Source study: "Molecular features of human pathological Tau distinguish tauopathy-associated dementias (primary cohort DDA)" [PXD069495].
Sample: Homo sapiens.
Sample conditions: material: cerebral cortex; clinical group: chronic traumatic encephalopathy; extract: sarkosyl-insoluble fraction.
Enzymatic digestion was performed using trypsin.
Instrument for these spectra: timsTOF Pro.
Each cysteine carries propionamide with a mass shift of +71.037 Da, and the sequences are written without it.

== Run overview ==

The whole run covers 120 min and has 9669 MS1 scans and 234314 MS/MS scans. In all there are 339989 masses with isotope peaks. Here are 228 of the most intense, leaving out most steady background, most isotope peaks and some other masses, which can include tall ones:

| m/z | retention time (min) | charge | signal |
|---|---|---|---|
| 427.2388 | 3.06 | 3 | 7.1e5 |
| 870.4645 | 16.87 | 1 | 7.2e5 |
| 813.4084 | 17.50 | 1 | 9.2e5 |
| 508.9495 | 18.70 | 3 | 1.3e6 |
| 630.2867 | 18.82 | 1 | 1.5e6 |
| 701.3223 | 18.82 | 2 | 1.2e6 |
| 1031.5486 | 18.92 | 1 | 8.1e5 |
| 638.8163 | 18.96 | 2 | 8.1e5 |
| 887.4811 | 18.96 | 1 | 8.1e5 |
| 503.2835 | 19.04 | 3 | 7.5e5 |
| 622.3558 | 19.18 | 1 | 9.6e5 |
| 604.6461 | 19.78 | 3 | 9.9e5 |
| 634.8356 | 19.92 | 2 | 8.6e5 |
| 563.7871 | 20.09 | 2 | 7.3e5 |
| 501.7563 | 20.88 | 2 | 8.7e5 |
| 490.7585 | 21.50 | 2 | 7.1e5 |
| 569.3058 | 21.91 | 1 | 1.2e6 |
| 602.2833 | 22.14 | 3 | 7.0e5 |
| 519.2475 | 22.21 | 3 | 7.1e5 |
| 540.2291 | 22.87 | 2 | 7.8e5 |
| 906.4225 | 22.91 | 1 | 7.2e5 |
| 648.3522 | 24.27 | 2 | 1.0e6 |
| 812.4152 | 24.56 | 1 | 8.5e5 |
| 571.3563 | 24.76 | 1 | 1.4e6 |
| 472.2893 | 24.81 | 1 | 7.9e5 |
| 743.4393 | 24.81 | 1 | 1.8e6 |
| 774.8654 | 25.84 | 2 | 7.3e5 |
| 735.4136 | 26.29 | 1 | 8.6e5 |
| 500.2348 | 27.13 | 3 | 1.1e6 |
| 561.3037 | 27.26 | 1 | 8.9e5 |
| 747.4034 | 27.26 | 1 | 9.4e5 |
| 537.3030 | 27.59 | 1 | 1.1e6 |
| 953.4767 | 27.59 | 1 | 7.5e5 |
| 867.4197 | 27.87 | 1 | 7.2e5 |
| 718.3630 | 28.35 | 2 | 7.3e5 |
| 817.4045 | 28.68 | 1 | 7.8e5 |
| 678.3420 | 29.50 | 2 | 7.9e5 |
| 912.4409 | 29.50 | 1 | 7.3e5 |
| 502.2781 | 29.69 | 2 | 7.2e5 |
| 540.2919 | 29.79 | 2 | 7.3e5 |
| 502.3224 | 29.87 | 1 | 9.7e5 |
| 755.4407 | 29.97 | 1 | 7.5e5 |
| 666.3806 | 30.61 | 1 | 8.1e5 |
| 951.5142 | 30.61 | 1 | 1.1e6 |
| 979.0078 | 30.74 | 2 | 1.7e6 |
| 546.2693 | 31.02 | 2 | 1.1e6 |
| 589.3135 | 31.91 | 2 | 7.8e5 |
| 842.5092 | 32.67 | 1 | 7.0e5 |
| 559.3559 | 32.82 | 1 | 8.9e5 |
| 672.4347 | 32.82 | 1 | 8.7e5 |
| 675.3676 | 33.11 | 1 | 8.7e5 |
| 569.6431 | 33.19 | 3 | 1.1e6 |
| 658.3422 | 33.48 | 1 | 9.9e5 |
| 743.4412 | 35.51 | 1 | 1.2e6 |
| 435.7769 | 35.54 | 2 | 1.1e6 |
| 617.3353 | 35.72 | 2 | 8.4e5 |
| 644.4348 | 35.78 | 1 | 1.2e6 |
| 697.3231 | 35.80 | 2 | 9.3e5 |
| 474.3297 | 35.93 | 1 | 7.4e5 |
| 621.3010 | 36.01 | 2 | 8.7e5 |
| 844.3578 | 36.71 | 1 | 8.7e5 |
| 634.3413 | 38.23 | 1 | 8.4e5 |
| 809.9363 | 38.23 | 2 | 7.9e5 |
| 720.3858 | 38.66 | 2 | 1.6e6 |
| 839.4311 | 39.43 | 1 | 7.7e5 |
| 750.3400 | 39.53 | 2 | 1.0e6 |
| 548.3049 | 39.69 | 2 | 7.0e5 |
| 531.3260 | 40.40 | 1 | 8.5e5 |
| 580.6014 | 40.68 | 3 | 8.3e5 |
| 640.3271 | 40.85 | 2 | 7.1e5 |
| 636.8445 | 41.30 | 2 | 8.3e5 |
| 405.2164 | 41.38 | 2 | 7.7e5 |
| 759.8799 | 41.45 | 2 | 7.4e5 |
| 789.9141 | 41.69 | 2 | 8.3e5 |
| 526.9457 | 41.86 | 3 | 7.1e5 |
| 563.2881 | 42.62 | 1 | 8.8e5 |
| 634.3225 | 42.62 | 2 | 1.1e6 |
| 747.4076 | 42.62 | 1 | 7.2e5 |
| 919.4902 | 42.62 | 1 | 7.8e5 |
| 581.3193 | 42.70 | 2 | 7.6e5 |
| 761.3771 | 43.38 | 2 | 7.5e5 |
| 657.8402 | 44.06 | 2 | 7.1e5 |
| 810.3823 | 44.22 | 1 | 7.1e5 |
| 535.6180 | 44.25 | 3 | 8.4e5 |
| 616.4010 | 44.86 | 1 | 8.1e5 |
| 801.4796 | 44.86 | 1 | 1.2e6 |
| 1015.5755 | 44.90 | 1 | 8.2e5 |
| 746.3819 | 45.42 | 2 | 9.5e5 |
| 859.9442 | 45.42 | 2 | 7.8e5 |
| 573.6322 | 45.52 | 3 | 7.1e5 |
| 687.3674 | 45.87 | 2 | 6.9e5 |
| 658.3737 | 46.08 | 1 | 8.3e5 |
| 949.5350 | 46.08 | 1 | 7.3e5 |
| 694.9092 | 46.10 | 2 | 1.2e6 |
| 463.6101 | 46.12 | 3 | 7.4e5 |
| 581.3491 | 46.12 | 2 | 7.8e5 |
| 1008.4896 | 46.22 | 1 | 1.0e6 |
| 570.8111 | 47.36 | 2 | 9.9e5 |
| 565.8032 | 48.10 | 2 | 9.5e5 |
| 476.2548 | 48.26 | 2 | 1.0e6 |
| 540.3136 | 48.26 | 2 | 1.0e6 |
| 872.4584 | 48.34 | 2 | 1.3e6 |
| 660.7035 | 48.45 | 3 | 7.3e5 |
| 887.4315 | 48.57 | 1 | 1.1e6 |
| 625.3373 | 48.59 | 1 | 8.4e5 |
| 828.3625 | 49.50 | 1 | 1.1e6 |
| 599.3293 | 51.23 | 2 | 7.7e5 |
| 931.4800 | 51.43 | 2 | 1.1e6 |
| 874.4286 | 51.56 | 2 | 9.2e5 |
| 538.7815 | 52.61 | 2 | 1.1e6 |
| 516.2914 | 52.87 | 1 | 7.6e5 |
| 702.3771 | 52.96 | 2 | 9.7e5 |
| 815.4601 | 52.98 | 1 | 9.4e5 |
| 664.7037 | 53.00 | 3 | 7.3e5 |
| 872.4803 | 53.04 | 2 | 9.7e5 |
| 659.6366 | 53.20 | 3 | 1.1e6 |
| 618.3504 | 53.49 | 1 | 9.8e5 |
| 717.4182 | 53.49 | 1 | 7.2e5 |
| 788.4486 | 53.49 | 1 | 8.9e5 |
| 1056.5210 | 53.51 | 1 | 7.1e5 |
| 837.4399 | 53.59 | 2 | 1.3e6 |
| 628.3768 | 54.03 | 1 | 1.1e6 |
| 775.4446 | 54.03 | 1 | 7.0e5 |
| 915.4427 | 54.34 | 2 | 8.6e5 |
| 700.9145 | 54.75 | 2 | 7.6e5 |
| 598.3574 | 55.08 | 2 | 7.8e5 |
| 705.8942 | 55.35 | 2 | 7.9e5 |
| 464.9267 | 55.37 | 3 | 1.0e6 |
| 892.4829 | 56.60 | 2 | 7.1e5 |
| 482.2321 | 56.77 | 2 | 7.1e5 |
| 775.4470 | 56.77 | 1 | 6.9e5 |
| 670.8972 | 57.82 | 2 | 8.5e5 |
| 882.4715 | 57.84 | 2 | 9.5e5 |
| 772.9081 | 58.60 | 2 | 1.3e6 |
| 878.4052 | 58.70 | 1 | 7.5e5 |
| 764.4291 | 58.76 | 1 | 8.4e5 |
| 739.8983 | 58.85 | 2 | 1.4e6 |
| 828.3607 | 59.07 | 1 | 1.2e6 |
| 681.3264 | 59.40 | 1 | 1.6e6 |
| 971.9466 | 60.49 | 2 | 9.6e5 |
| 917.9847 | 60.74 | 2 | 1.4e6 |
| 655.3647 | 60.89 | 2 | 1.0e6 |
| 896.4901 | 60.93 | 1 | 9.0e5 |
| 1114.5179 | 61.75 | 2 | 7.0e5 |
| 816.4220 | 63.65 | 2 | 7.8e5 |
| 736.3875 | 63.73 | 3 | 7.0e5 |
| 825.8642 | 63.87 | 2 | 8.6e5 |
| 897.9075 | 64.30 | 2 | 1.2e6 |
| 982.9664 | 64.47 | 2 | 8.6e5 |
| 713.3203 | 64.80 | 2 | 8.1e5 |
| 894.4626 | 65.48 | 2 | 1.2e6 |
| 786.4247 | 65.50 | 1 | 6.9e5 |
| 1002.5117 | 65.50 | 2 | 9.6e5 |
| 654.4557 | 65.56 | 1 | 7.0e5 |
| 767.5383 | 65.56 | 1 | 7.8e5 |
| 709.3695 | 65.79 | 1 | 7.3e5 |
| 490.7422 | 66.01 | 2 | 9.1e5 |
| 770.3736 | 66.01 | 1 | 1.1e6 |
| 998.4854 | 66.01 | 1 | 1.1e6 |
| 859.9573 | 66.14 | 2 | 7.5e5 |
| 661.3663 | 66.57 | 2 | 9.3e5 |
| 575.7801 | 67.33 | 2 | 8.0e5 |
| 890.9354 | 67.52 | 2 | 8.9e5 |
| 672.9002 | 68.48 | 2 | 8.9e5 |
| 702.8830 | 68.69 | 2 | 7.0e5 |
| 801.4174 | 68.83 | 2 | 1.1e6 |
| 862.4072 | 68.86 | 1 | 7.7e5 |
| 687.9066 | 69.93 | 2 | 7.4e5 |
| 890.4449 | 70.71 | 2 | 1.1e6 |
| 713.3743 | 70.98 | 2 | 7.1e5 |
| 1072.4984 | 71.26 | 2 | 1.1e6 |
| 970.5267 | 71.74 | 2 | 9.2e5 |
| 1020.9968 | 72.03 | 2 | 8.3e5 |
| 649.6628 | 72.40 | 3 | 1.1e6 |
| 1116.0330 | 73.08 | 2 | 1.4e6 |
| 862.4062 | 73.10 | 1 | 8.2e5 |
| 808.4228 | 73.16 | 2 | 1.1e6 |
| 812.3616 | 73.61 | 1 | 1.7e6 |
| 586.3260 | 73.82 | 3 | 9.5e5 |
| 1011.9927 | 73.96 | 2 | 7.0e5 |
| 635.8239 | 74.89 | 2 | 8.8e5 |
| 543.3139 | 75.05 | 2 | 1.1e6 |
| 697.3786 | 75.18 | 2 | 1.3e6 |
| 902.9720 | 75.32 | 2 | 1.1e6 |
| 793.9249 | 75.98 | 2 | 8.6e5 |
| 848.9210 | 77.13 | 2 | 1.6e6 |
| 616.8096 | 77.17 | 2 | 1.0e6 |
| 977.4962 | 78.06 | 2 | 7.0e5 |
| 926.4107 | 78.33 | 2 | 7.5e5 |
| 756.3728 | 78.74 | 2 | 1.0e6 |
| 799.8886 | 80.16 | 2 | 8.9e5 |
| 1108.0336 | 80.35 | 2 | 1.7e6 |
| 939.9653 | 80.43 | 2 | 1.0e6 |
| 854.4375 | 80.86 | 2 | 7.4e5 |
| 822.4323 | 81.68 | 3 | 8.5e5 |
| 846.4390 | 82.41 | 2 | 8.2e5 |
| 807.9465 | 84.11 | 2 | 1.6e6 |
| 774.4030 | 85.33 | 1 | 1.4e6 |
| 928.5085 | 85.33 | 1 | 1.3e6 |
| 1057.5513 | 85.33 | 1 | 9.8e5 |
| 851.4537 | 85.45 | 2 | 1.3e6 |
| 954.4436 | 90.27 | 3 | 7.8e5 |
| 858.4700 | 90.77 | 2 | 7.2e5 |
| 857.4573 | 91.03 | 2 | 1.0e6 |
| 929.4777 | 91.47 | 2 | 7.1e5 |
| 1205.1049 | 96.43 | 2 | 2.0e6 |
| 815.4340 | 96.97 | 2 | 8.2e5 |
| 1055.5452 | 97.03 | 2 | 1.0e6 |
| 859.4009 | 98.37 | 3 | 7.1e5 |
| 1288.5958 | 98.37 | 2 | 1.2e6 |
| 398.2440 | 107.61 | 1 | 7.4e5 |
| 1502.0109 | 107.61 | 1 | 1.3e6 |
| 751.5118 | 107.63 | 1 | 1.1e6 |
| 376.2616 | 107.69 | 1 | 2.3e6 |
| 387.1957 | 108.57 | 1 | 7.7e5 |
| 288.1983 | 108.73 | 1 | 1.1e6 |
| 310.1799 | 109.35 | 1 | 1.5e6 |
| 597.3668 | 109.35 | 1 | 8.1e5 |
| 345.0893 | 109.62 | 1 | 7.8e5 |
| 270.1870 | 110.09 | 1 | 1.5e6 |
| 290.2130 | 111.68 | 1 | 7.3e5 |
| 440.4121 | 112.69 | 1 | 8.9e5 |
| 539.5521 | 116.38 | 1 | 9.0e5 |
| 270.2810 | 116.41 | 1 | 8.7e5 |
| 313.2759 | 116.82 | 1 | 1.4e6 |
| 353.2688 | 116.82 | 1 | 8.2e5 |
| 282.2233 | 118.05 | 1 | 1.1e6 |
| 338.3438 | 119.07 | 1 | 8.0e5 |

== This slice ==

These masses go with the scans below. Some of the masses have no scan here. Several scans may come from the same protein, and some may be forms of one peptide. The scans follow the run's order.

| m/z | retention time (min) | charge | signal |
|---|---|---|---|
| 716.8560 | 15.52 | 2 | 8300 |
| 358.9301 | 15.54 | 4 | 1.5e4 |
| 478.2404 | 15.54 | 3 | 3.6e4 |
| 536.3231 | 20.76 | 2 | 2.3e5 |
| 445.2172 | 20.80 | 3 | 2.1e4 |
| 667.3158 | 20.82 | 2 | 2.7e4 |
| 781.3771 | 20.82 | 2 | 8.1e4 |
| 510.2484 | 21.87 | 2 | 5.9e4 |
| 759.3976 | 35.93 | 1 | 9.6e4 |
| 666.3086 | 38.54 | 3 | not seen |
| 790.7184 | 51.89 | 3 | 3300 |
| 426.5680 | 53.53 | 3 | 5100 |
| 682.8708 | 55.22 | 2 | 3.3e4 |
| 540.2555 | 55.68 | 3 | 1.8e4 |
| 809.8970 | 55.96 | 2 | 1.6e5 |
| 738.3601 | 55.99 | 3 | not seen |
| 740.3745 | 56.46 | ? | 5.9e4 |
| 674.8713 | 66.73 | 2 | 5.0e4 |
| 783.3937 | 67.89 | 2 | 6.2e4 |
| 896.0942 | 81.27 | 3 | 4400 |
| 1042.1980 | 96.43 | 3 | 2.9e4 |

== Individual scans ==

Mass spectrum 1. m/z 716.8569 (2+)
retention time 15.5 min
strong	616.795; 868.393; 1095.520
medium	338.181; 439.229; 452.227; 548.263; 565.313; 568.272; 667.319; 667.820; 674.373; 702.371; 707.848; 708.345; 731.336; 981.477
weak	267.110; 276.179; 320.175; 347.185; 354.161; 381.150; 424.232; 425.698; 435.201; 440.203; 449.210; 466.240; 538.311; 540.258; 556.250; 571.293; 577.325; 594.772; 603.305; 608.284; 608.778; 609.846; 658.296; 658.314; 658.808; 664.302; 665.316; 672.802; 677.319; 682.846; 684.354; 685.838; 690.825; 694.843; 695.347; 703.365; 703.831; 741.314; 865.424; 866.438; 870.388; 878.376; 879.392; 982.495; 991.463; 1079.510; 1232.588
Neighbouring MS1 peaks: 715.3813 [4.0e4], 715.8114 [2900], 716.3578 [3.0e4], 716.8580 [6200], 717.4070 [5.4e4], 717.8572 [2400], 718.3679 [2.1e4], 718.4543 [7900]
Fragment annotation: 439.23 is y3, 568.27 is y4, 731.34 is y5, 868.39 is y6, 981.48 is y7, 1232.59 is y9, 616.80 is y9++, 667.32 is y10++, 338.18 is b3, 452.23 is b4, 565.31 is b5, 702.37 is b6, 865.42 is b7, 1095.52 is b9, 548.26 is b9++, 425.70 is y6-H2O++, 608.28 is y9-NH3++, 658.31 is y10-H2O++, 658.81 is y10-NH3++, 320.18 is b3-H2O, 435.20 is b4-NH3, 684.35 is b6-H2O, 424.23 is a4, 674.37 is a6, 707.85 is prec-H2O++, 708.35 is prec-NH3++, 466.24 is internal THNI, 667.82 is y10++ isotope
Call: VTHNIHYETYR
Est. probability: 99%

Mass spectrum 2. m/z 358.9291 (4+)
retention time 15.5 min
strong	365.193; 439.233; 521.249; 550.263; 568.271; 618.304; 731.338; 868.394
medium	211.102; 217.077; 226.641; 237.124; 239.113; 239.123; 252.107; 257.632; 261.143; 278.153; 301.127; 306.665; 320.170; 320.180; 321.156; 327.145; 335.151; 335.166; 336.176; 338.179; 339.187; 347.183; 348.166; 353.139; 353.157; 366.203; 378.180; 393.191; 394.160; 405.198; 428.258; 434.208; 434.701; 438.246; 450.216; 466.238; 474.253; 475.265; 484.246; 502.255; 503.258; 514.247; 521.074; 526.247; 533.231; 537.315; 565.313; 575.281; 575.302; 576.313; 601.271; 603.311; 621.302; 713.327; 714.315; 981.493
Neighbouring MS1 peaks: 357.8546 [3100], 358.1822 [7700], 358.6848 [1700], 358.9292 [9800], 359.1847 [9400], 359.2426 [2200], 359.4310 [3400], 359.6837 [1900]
Same neutral mass as scan 1, in a different charge state and at about the same time. Shared peaks include that scan's b3, b5, y3, y4, y5, y6 and y7.
Fragment annotation: 439.23 is y3, 568.27 is y4, 731.34 is y5, 868.39 is y6, 434.70 is y6++, 981.49 is y7, 338.18 is b3, 565.31 is b5, 321.16 is y2-NH3, 550.26 is y4-H2O, 713.33 is y5-H2O, 714.32 is y5-NH3, 320.17 is b3-H2O, 434.21 is b4-H2O, 537.32 is a5, 353.16 is internal THN, 365.19 is internal HNI, 394.16 is internal YET, 466.24 is internal THNI, 502.26 is internal HNIH
Call: VTHNIHYETYR
Est. probability: 99%

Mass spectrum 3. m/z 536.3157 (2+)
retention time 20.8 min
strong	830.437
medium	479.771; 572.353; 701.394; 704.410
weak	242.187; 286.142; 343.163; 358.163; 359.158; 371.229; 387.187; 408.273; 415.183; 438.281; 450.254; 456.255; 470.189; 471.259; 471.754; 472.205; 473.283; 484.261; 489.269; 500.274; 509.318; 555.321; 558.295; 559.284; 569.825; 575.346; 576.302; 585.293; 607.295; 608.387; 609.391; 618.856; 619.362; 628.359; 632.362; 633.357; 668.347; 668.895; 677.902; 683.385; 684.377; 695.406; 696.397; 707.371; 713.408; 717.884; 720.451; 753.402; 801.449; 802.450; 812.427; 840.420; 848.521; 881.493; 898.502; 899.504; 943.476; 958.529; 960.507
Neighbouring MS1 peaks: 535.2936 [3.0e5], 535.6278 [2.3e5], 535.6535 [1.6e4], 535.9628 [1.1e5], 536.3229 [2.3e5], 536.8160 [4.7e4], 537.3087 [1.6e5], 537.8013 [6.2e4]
Fragment annotation: 473.28 is y4, 572.35 is y5, 701.39 is y6, 830.44 is y7, 958.53 is y8, 479.77 is y8++, 242.19 is b2, 371.23 is b3, 500.27 is b4, 456.26 is y4-NH3, 555.32 is y5-NH3, 683.39 is y6-H2O, 812.43 is y7-H2O, 471.26 is y8-NH3++, 343.16 is internal EVN, 358.16 is internal EEV, 387.19 is internal KEE, 472.21 is internal EEVN
Call: LKEEVNIAR
Est. probability: 99%

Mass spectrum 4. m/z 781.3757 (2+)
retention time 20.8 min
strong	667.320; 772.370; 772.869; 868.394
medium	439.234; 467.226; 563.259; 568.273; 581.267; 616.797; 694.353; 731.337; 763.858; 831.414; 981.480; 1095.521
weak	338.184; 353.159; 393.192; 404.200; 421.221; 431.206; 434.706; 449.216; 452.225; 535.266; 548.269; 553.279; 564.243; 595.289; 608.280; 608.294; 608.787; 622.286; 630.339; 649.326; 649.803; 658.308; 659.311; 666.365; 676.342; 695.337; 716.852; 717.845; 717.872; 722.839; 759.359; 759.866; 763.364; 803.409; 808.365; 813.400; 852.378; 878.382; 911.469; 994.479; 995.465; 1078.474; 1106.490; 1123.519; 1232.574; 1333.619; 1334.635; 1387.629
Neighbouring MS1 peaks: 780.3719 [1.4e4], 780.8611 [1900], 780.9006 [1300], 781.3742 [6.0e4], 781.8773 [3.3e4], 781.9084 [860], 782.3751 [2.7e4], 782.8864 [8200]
Against scan 1, the neutral mass is about 129.04 Da heavier. Shared peaks include that scan's y3, y4, y5, y6, y7, y9, y9++ and y10++. Shifted by that mass: that scan's b3 to 467.23 (b4 here), b4 to 581.27 (b5 here), b5 to 694.35 (b6 here), b6 to 831.41 (b7 here), b7 to 994.48 (b8 here).
Fragment annotation: 338.18 is y2, 439.23 is y3, 568.27 is y4, 731.34 is y5, 868.39 is y6, 434.71 is y6++, 981.48 is y7, 1095.52 is y8, 548.27 is y8++, 1232.57 is y9, 616.80 is y9++, 1333.62 is y10, 667.32 is y10++, 716.85 is y11++, 467.23 is b4, 581.27 is b5, 694.35 is b6, 831.41 is b7, 994.48 is b8, 1123.52 is b9, 1387.63 is b11, 421.22 is y3-H2O, 608.28 is y9-NH3++, 658.31 is y10-H2O++, 449.22 is b4-H2O, 563.26 is b5-H2O, 564.24 is b5-NH3, 676.34 is b6-H2O, 813.40 is b7-H2O, 1106.49 is b9-NH3, 772.37 is prec-H2O++, 772.87 is prec-NH3++, 353.16 is internal THN, 452.23 is internal VTHN
Call: EVTHNIHYETYR
Est. probability: 99%

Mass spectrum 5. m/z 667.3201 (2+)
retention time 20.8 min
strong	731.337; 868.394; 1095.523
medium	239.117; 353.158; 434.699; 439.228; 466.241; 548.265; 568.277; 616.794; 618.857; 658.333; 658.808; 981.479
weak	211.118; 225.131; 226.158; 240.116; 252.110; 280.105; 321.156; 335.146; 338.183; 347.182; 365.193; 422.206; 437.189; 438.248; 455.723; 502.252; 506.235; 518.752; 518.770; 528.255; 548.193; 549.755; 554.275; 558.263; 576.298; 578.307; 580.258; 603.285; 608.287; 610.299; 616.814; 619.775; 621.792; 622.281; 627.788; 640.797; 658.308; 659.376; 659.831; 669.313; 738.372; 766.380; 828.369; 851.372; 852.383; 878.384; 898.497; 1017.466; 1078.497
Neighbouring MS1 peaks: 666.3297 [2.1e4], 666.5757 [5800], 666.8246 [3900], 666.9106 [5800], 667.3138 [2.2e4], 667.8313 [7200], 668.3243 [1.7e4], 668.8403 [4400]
Against scan 2, the neutral mass is about 99.06 Da lighter. The peaks in common include scan 2's y3, y4, y5, y6, y6++ and y7. Moved by the same mass: that scan's b3 to 239.12 (b2 here), b5 to 466.24 (b4 here).
Fragment annotation: 338.18 is y2, 439.23 is y3, 568.28 is y4, 731.34 is y5, 868.39 is y6, 434.70 is y6++, 981.48 is y7, 1095.52 is y8, 548.27 is y8++, 616.79 is y9++, 239.12 is b2, 353.16 is b3, 466.24 is b4, 580.26 is b9++, 321.16 is y2-NH3, 422.21 is y3-NH3, 851.37 is y6-NH3, 1078.50 is y8-NH3, 608.29 is y9-NH3++, 335.15 is b3-H2O, 878.38 is b7-NH3, 211.12 is a2, 438.25 is a4, 658.31 is prec-H2O++, 658.81 is prec-NH3++, 252.11 is internal HN, 365.19 is internal HNI, 502.25 is internal HNIH, 528.26 is internal NIHY
Call: THNIHYETYR
Est. probability: 99%

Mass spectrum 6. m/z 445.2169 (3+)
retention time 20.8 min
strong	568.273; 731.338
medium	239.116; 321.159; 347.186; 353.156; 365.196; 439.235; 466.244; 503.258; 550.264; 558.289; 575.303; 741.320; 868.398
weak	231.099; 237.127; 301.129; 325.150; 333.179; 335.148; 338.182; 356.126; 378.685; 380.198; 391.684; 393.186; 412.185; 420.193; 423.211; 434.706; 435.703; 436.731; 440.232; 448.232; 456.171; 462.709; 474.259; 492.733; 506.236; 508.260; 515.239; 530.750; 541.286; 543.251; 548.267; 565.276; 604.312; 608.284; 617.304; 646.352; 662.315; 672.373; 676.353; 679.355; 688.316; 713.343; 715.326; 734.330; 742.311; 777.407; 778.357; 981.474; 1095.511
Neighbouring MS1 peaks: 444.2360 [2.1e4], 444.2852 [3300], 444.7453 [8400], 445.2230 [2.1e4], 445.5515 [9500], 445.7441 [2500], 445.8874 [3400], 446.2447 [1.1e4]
Same neutral mass as scan 5, at another charge and at about the same time. Recurring here: scan 5's y3, y4, y5, y6, y6++, y7, y8 and y8++.
Fragment annotation: 338.18 is y2, 439.24 is y3, 568.27 is y4, 731.34 is y5, 868.40 is y6, 434.71 is y6++, 981.47 is y7, 1095.51 is y8, 548.27 is y8++, 239.12 is b2, 353.16 is b3, 466.24 is b4, 321.16 is y2-NH3, 550.26 is y4-H2O, 608.28 is y9-NH3++, 335.15 is b3-H2O, 448.23 is b4-H2O, 231.10 is internal ET, 301.13 is internal HY, 365.20 is internal HNI
Call: THNIHYETYR
Est. probability: 99%

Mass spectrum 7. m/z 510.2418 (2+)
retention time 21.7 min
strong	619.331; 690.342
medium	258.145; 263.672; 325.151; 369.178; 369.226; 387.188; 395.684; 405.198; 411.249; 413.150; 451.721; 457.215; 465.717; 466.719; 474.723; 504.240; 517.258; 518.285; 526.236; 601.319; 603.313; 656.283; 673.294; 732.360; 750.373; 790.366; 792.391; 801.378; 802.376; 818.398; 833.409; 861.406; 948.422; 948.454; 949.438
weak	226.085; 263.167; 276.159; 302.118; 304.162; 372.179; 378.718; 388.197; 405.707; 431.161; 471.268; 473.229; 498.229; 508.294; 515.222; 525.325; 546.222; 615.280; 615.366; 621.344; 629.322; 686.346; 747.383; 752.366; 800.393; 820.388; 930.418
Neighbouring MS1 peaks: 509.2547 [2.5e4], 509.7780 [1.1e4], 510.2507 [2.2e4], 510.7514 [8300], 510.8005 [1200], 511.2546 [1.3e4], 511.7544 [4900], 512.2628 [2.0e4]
Fragment annotation: 276.16 is y2, 405.20 is y3, 518.29 is y4, 619.33 is y5, 750.37 is y6, 833.41 is y7, 474.72 is y8++, 615.28 is b6, 258.15 is y2-H2O, 387.19 is y3-H2O, 601.32 is y5-H2O, 732.36 is y6-H2O, 930.42 is y8-H2O, 465.72 is y8-H2O++, 372.18 is internal LEE, 431.16 is internal DT[Dehydrated]MT, 473.23 is internal TLEE
Call: ADT[Dehydrated]MTLEEK
Est. probability: 70%
Other contenders: AD[Dehydrated]TMTLEEK, probability 15%

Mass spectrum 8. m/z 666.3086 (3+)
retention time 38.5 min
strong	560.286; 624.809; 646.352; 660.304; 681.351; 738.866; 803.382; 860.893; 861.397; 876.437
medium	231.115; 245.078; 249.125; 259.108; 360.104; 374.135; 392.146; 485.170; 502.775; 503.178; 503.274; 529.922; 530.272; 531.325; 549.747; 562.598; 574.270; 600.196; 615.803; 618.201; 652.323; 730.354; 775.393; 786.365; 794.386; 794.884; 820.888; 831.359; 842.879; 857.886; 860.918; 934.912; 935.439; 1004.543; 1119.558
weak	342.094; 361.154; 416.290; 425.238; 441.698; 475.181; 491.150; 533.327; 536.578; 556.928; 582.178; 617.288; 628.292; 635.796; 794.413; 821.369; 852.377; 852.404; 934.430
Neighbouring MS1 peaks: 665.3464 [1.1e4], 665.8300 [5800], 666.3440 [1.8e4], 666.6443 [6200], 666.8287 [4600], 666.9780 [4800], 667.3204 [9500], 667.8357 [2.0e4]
Fragment annotation: 416.29 is y3, 531.33 is y4, 646.35 is y5, 775.39 is y6, 876.44 is y7, 1004.54 is y8, 502.78 is y8++, 1119.56 is y9, 560.29 is y9++, 624.81 is y10++, 681.35 is y11++, 738.87 is y12++, 803.38 is y13++, 860.89 is y14++, 574.27 is y14+++, 934.43 is y15++, 392.15 is b3, 615.80 is y10-H2O++, 730.35 is y12-NH3++, 794.39 is y13-H2O++, 794.88 is y13-NH3++, 852.38 is y14-NH3++, 259.11 is b2-H2O, 374.14 is b3-H2O, 503.18 is b4-H2O, 618.20 is b5-H2O, 249.13 is a2, 660.30 is prec-H2O+++, 245.08 is internal DE, 342.09 is internal DED-H2O, 360.10 is internal DED, 861.40 is y14++ isotope
Call: EFDEDLEDKTEN[Deamidated]DKIR
Est. probability: 99%

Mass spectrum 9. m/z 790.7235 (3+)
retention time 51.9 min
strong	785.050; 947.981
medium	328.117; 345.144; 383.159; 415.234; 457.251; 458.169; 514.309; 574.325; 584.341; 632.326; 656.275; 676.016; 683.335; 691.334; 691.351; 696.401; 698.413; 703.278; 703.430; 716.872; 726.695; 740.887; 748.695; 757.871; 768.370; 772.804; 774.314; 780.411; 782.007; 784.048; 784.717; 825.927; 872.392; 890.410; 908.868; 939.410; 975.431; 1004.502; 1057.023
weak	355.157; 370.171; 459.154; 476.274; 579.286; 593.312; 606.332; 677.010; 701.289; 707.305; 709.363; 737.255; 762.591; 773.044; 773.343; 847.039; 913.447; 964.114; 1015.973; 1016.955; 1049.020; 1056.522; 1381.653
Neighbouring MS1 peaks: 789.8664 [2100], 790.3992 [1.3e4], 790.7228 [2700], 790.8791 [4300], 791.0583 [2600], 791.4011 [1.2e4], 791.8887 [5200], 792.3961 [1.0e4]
Fragment annotation: 574.33 is y5, 1381.65 is y12, 691.33 is y12++, 740.89 is y13++, 825.93 is y15++, 947.98 is y17++, 1057.02 is y19++, 345.14 is b3, 890.41 is b8, 457.25 is y4-H2O, 1004.50 is y18-H2O++, 328.12 is b3-NH3, 458.17 is b4-H2O, 459.15 is b4-NH3, 703.28 is b6-NH3, 773.34 is b7-H2O, 774.31 is b7-NH3, 872.39 is b8-H2O, 784.72 is prec-H2O+++, 785.05 is prec-NH3+++, 415.23 is internal PFAV
Call: QESMPFAVVGSDKEYQVN[Deamidated]GKR
Est. probability: 70%

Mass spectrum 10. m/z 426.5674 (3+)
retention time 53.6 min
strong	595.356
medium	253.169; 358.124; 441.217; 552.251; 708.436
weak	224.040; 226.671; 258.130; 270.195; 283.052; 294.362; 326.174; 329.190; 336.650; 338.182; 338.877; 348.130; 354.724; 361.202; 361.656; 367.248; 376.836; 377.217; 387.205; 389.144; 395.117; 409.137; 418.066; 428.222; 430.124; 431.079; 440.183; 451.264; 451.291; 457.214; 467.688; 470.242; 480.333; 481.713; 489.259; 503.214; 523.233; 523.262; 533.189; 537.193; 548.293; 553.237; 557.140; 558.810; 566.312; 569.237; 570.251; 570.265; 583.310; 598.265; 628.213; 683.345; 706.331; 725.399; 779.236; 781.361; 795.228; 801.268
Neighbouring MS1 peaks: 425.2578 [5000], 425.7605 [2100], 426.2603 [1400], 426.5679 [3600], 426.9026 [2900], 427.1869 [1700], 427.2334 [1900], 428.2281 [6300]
Fragment annotation: 441.22 is y3, 570.27 is y4, 683.35 is y5, 270.20 is b2, 367.25 is b3, 480.33 is b4, 595.36 is b5, 708.44 is b6, 354.72 is b6++, 377.22 is y3-CH4SO, 552.25 is y4-H2O, 553.24 is y4-NH3, 253.17 is b2-NH3, 326.17 is internal PLD
Call: LRPLDIEFM[Oxidation]K
Est. probability: 50%
Other contenders: LRPLDLEFM[Oxidation]K, probability 50%

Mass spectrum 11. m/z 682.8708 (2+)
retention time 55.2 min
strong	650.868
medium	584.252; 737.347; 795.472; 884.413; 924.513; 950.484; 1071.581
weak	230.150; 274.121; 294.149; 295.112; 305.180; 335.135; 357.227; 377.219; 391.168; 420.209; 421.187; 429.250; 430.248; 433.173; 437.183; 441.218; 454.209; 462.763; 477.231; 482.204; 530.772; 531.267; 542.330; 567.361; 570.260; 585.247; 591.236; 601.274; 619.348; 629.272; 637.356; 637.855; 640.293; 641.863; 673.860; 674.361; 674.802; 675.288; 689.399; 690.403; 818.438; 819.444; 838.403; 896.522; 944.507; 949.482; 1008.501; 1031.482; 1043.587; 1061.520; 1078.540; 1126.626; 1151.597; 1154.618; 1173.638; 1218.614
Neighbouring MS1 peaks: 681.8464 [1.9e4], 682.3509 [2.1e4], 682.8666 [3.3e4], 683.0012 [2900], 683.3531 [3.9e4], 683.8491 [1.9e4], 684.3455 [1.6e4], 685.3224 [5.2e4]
Fragment annotation: 294.15 is y2, 441.22 is y3, 570.26 is y4, 1008.50 is y8, 357.23 is b3, 567.36 is b5, 795.47 is b7, 924.51 is b8, 462.76 is b8++, 1071.58 is b9, 1218.61 is b10, 230.15 is y2-CH4SO, 377.22 is y3-CH4SO, 619.35 is y5-CH4SO, 391.17 is y6-NH3++, 944.51 is y8-CH4SO, 1154.62 is b10-CH4SO, 896.52 is a8, 1043.59 is a9, 650.87 is prec-CH4SO++, 673.86 is prec-H2O++, 674.36 is prec-NH3++
Call: SLRPLDIEFM[Oxidation]K
Est. probability: 50%
Other contenders: SLRPLDLEFM[Oxidation]K, probability 50%

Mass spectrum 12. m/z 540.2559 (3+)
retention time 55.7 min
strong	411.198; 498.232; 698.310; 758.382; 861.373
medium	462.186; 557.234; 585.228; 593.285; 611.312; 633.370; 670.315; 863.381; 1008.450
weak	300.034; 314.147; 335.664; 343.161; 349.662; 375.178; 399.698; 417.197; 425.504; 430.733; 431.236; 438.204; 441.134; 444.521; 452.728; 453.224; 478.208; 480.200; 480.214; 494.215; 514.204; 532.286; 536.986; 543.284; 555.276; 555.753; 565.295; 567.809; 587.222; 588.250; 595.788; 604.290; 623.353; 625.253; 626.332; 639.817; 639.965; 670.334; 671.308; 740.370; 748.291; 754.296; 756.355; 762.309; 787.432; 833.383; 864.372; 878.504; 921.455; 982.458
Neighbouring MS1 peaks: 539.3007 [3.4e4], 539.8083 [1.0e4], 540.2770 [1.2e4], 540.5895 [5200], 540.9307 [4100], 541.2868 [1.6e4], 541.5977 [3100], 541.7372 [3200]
Fragment annotation: 314.15 is y3, 411.20 is y4, 498.23 is y5, 611.31 is y6, 758.38 is y7, 921.46 is y8, 585.23 is b4, 698.31 is b5, 349.66 is b5++, 861.37 is b6, 1008.45 is b7, 480.21 is y5-H2O, 740.37 is y7-H2O, 595.79 is b9-H2O++, 557.23 is a4, 670.32 is a5, 833.38 is a6, 343.16 is internal SPTG, 462.19 is internal CCL, 625.25 is internal CCLY
Call: VHCCLYFISPTGH
Est. probability: 99%

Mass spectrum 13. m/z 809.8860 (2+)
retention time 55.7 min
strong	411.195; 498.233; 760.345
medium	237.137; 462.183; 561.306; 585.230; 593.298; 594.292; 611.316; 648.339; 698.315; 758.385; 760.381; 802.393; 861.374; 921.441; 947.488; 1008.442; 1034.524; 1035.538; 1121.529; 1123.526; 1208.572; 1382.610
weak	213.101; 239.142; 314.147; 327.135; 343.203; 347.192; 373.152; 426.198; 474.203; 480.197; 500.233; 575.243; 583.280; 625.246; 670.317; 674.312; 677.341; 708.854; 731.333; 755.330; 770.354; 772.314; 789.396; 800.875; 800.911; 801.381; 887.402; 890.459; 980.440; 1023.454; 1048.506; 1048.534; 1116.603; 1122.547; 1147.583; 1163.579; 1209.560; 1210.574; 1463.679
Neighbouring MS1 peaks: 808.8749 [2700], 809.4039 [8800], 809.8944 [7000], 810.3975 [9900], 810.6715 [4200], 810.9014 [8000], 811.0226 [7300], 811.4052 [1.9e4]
Same neutral mass as scan 12, in a different charge state and at about the same time. Recurring here: scan 12's b6, b7, y3, y4, y5, y6, y7 and y8.
Fragment annotation: 213.10 is y2, 314.15 is y3, 411.20 is y4, 498.23 is y5, 611.32 is y6, 758.39 is y7, 921.44 is y8, 1034.52 is y9, 1382.61 is y11, 760.35 is y12++, 237.14 is b2, 585.23 is b4, 698.32 is b5, 861.37 is b6, 1008.44 is b7, 1121.53 is b8, 1208.57 is b9, 1463.68 is b12, 593.30 is y6-H2O, 670.32 is a5, 800.88 is prec-H2O++, 801.38 is prec-NH3++, 462.18 is internal CCL, 625.25 is internal CCLY
Call: VHCCLYFISPTGH
Est. probability: 99%

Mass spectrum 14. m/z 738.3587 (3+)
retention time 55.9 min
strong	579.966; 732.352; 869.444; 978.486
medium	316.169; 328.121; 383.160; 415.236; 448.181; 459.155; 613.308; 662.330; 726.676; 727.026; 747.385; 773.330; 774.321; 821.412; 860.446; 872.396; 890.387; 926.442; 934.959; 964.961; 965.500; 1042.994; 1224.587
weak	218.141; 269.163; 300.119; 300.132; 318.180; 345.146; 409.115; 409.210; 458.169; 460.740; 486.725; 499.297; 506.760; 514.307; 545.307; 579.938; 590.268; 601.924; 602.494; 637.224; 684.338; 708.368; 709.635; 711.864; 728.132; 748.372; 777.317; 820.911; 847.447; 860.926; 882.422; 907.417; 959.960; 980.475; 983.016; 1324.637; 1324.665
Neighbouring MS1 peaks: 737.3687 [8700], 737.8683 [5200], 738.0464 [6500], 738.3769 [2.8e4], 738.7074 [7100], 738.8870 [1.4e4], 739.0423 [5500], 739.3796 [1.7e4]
Fragment annotation: 318.18 is y3, 545.31 is y5, 708.37 is y6, 965.50 is y8, 1224.59 is y11, 662.33 is y12++, 711.86 is y13++, 747.39 is y14++, 820.91 is y15++, 869.44 is y16++, 934.96 is y17++, 978.49 is y18++, 1042.99 is y19++, 345.15 is b3, 860.45 is y16-H2O++, 860.93 is y16-NH3++, 926.44 is y17-NH3++, 458.17 is b4-H2O, 459.16 is b4-NH3, 773.33 is b7-H2O, 774.32 is b7-NH3, 872.40 is b8-H2O, 890.39 is b16-NH3++, 732.35 is prec-H2O+++, 415.24 is internal PFAV
Call: QESMPFAVVGSDKEYQVNGK
Est. probability: 99%

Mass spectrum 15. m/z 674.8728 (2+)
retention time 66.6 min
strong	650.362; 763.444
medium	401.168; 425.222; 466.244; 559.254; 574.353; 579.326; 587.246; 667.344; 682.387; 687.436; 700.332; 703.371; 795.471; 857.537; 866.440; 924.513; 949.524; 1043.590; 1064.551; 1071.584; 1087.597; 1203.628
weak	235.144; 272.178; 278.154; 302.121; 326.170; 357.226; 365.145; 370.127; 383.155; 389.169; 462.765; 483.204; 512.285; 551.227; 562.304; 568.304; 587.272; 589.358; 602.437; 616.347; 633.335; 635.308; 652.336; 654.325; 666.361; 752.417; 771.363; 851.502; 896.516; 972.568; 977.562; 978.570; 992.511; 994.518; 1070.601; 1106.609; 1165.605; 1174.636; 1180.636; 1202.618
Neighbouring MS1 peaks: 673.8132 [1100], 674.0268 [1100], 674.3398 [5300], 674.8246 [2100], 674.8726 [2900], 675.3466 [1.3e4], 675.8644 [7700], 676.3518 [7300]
Fragment annotation: 278.15 is y2, 425.22 is y3, 667.34 is y5, 992.51 is y8, 357.23 is b3, 682.39 is b6, 795.47 is b7, 924.51 is b8, 462.77 is b8++, 1071.58 is b9, 1202.62 is b10, 896.52 is a8, 1043.59 is a9, 666.36 is prec-NH3++, 326.17 is internal PLD
Call: SLRPLDIEFMK
Est. probability: 50%
Other contenders: SLRPLDLEFMK, probability 50%

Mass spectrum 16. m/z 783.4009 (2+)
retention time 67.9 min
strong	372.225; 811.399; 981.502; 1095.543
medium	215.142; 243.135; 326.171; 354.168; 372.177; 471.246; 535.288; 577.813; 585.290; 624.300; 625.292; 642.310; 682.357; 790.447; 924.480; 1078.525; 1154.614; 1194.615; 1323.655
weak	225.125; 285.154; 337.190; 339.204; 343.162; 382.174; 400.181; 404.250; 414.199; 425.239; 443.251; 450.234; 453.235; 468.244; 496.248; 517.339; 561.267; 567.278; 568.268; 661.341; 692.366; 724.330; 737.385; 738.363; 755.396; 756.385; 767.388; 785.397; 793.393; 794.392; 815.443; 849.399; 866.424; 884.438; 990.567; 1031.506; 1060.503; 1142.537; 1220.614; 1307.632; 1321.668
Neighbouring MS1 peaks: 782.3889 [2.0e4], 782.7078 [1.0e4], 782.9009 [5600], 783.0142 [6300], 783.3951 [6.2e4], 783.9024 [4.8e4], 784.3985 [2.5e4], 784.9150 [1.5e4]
Fragment annotation: 372.23 is y3, 535.29 is y4, 682.36 is y5, 811.40 is y6, 924.48 is y7, 981.50 is y8, 1095.54 is y9, 1194.62 is y10, 1323.66 is y11, 243.14 is b2, 372.18 is b3, 471.25 is b4, 585.29 is b5, 642.31 is b6, 755.40 is b7, 884.44 is b8, 1031.51 is b9, 793.39 is y6-H2O, 1078.53 is y9-NH3, 225.13 is b2-H2O, 354.17 is b3-H2O, 453.24 is b4-H2O, 567.28 is b5-H2O, 568.27 is b5-NH3, 624.30 is b6-H2O, 737.39 is b7-H2O, 738.36 is b7-NH3, 866.42 is b8-H2O, 215.14 is a2, 443.25 is a4, 285.15 is internal NGI, 343.16 is internal EVN, 400.18 is internal EVNG, 414.20 is internal NGIE
Call: ELEVNGIEFYPQK
Est. probability: 99%

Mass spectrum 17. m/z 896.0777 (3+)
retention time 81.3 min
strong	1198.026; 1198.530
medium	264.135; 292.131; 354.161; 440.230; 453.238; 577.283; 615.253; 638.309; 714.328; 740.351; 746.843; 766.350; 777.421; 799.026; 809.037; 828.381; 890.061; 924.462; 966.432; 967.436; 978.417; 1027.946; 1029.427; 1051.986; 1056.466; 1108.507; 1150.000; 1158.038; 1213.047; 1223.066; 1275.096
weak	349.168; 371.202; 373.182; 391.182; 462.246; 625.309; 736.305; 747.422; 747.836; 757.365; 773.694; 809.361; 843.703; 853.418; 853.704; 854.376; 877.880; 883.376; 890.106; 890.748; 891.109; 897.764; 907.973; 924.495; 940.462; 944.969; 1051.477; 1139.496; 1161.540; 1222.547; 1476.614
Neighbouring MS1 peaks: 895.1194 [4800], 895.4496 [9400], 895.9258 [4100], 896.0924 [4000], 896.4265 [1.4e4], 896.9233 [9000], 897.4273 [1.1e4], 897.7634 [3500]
Fragment annotation: 391.18 is y3, 1139.50 is y9, 746.84 is y12++, 828.38 is y13++, 966.43 is y15++, 1051.48 is y17++, 1108.51 is y18++, 1158.04 is y19++, 1222.55 is y20++, 1213.05 is b20++, 354.16 is b3-H2O, 453.24 is b4-H2O
Call: ELEVNGIEFYPQKEFDEDLEDK
Est. probability: 90%

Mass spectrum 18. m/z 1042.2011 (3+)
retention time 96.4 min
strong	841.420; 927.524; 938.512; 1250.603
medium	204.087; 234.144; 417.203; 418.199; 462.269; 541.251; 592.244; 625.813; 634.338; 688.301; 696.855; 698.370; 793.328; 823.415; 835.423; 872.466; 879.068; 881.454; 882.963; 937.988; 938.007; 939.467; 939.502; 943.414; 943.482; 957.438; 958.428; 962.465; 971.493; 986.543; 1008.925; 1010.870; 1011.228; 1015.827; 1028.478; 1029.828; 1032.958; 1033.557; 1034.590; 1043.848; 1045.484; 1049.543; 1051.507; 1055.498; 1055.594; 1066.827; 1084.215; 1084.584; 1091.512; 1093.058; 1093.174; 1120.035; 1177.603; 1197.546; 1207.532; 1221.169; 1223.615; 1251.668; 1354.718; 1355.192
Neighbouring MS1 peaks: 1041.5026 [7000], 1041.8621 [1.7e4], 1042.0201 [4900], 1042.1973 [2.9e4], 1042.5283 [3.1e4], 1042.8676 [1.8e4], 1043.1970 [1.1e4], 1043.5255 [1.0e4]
Fragment annotation: 417.20 is y4, 688.30 is y6, 957.44 is y9, 1250.60 is y12, 841.42 is b8, 881.45 is b18++, 938.01 is b19++, 986.54 is b20++, 1084.58 is b22++, 1354.72 is b27++, 823.42 is b8-H2O, 872.47 is b18-H2O++, 462.27 is internal PPVPA
Call: RLNDN[Deamidated]GGLPPGEGLLGTVLPPVPATPCPTAE
Est. probability: 50%
Other contenders: RLN[Deamidated]DNGGLPPGEGLLGTVLPPVPATPCPTAE, probability 10%

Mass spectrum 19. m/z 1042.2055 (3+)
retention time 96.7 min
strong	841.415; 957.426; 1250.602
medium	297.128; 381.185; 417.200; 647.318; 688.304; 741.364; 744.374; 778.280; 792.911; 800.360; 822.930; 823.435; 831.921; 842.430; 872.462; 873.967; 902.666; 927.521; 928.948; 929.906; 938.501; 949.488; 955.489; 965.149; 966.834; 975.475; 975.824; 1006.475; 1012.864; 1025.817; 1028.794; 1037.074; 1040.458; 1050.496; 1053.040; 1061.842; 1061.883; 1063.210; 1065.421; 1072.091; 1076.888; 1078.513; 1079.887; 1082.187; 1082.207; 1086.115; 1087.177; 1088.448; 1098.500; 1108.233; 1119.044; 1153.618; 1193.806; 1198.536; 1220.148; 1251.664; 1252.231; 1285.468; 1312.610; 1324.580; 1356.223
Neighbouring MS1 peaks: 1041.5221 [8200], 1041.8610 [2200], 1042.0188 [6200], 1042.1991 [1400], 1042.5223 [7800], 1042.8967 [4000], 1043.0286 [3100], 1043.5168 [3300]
Fragment annotation: 417.20 is y4, 688.30 is y6, 957.43 is y9, 1250.60 is y12, 841.42 is b8, 831.92 is b17++, 744.37 is b15-NH3++, 822.93 is b17-H2O++, 872.46 is b18-H2O++, 823.44 is b17-H2O++ isotope
Call: RLNDN[Deamidated]GGLPPGEGLLGTVLPPVPATPCPTAE
Est. probability: 50%
Other contenders: RLN[Deamidated]DNGGLPPGEGLLGTVLPPVPATPCPTAE, probability 10%

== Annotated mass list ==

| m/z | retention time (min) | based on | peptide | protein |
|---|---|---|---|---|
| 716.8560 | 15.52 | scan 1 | VTHNIHYETYR | SEPTIN3 |
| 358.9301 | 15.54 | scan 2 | VTHNIHYETYR | SEPTIN3 |
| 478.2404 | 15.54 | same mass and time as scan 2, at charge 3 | VTHNIHYETYR | SEPTIN3 |
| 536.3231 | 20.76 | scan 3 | LKEEVNIAR | SEPTIN3 |
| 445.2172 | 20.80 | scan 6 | THNIHYETYR | SEPTIN3 |
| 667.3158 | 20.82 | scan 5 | THNIHYETYR | SEPTIN3 |
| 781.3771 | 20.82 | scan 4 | EVTHNIHYETYR | SEPTIN3 |
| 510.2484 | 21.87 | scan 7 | ADT[Dehydrated]MTLEEK (site uncertain) | SEPTIN3 |
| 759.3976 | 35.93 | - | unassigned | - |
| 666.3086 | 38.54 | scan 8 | EFDEDLEDKTEN[Deamidated]DKIR | SEPTIN3 |
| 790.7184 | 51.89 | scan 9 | QESMPFAVVGSDKEYQVN[Deamidated]GKR (uncertain) | SEPTIN3, if the peptide is right |
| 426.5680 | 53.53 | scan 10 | LRPLDIEFM[Oxidation]K (I or L uncertain) | SEPTIN3 (or a close relative) |
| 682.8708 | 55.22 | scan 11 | SLRPLDIEFM[Oxidation]K (I or L uncertain) | SEPTIN3 (or a close relative) |
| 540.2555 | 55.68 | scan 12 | VHCCLYFISPTGH | SEPTIN3 |
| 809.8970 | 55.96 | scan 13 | VHCCLYFISPTGH | SEPTIN3 |
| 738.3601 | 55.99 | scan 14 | QESMPFAVVGSDKEYQVNGK | SEPTIN3 |
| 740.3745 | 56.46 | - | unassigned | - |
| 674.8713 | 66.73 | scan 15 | SLRPLDIEFMK (I or L uncertain) | SEPTIN3 (or a close relative) |
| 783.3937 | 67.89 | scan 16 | ELEVNGIEFYPQK | SEPTIN3 |
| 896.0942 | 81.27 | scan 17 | ELEVNGIEFYPQKEFDEDLEDK | SEPTIN3 |
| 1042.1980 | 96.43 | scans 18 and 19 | RLNDN[Deamidated]GGLPPGEGLLGTVLPPVPATPCPTAE (only a guess) | SEPTIN3, if the peptide is right |

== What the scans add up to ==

- Scans 1, 2, 3, 4, 5, 6, 7, 8, 10, 11, 12, 13, 14, 15, 16 and 17: 12 peptides of Neuronal-specific septin-3 (SEPTIN3, Q9UH03). These scans cover residues 154-162, 171-194, 209-217, 227-275 and 314-325 of its 358 residues. 2 of the peptides could also come from a close relative. Scans 9, 18 and 19 may belong here too.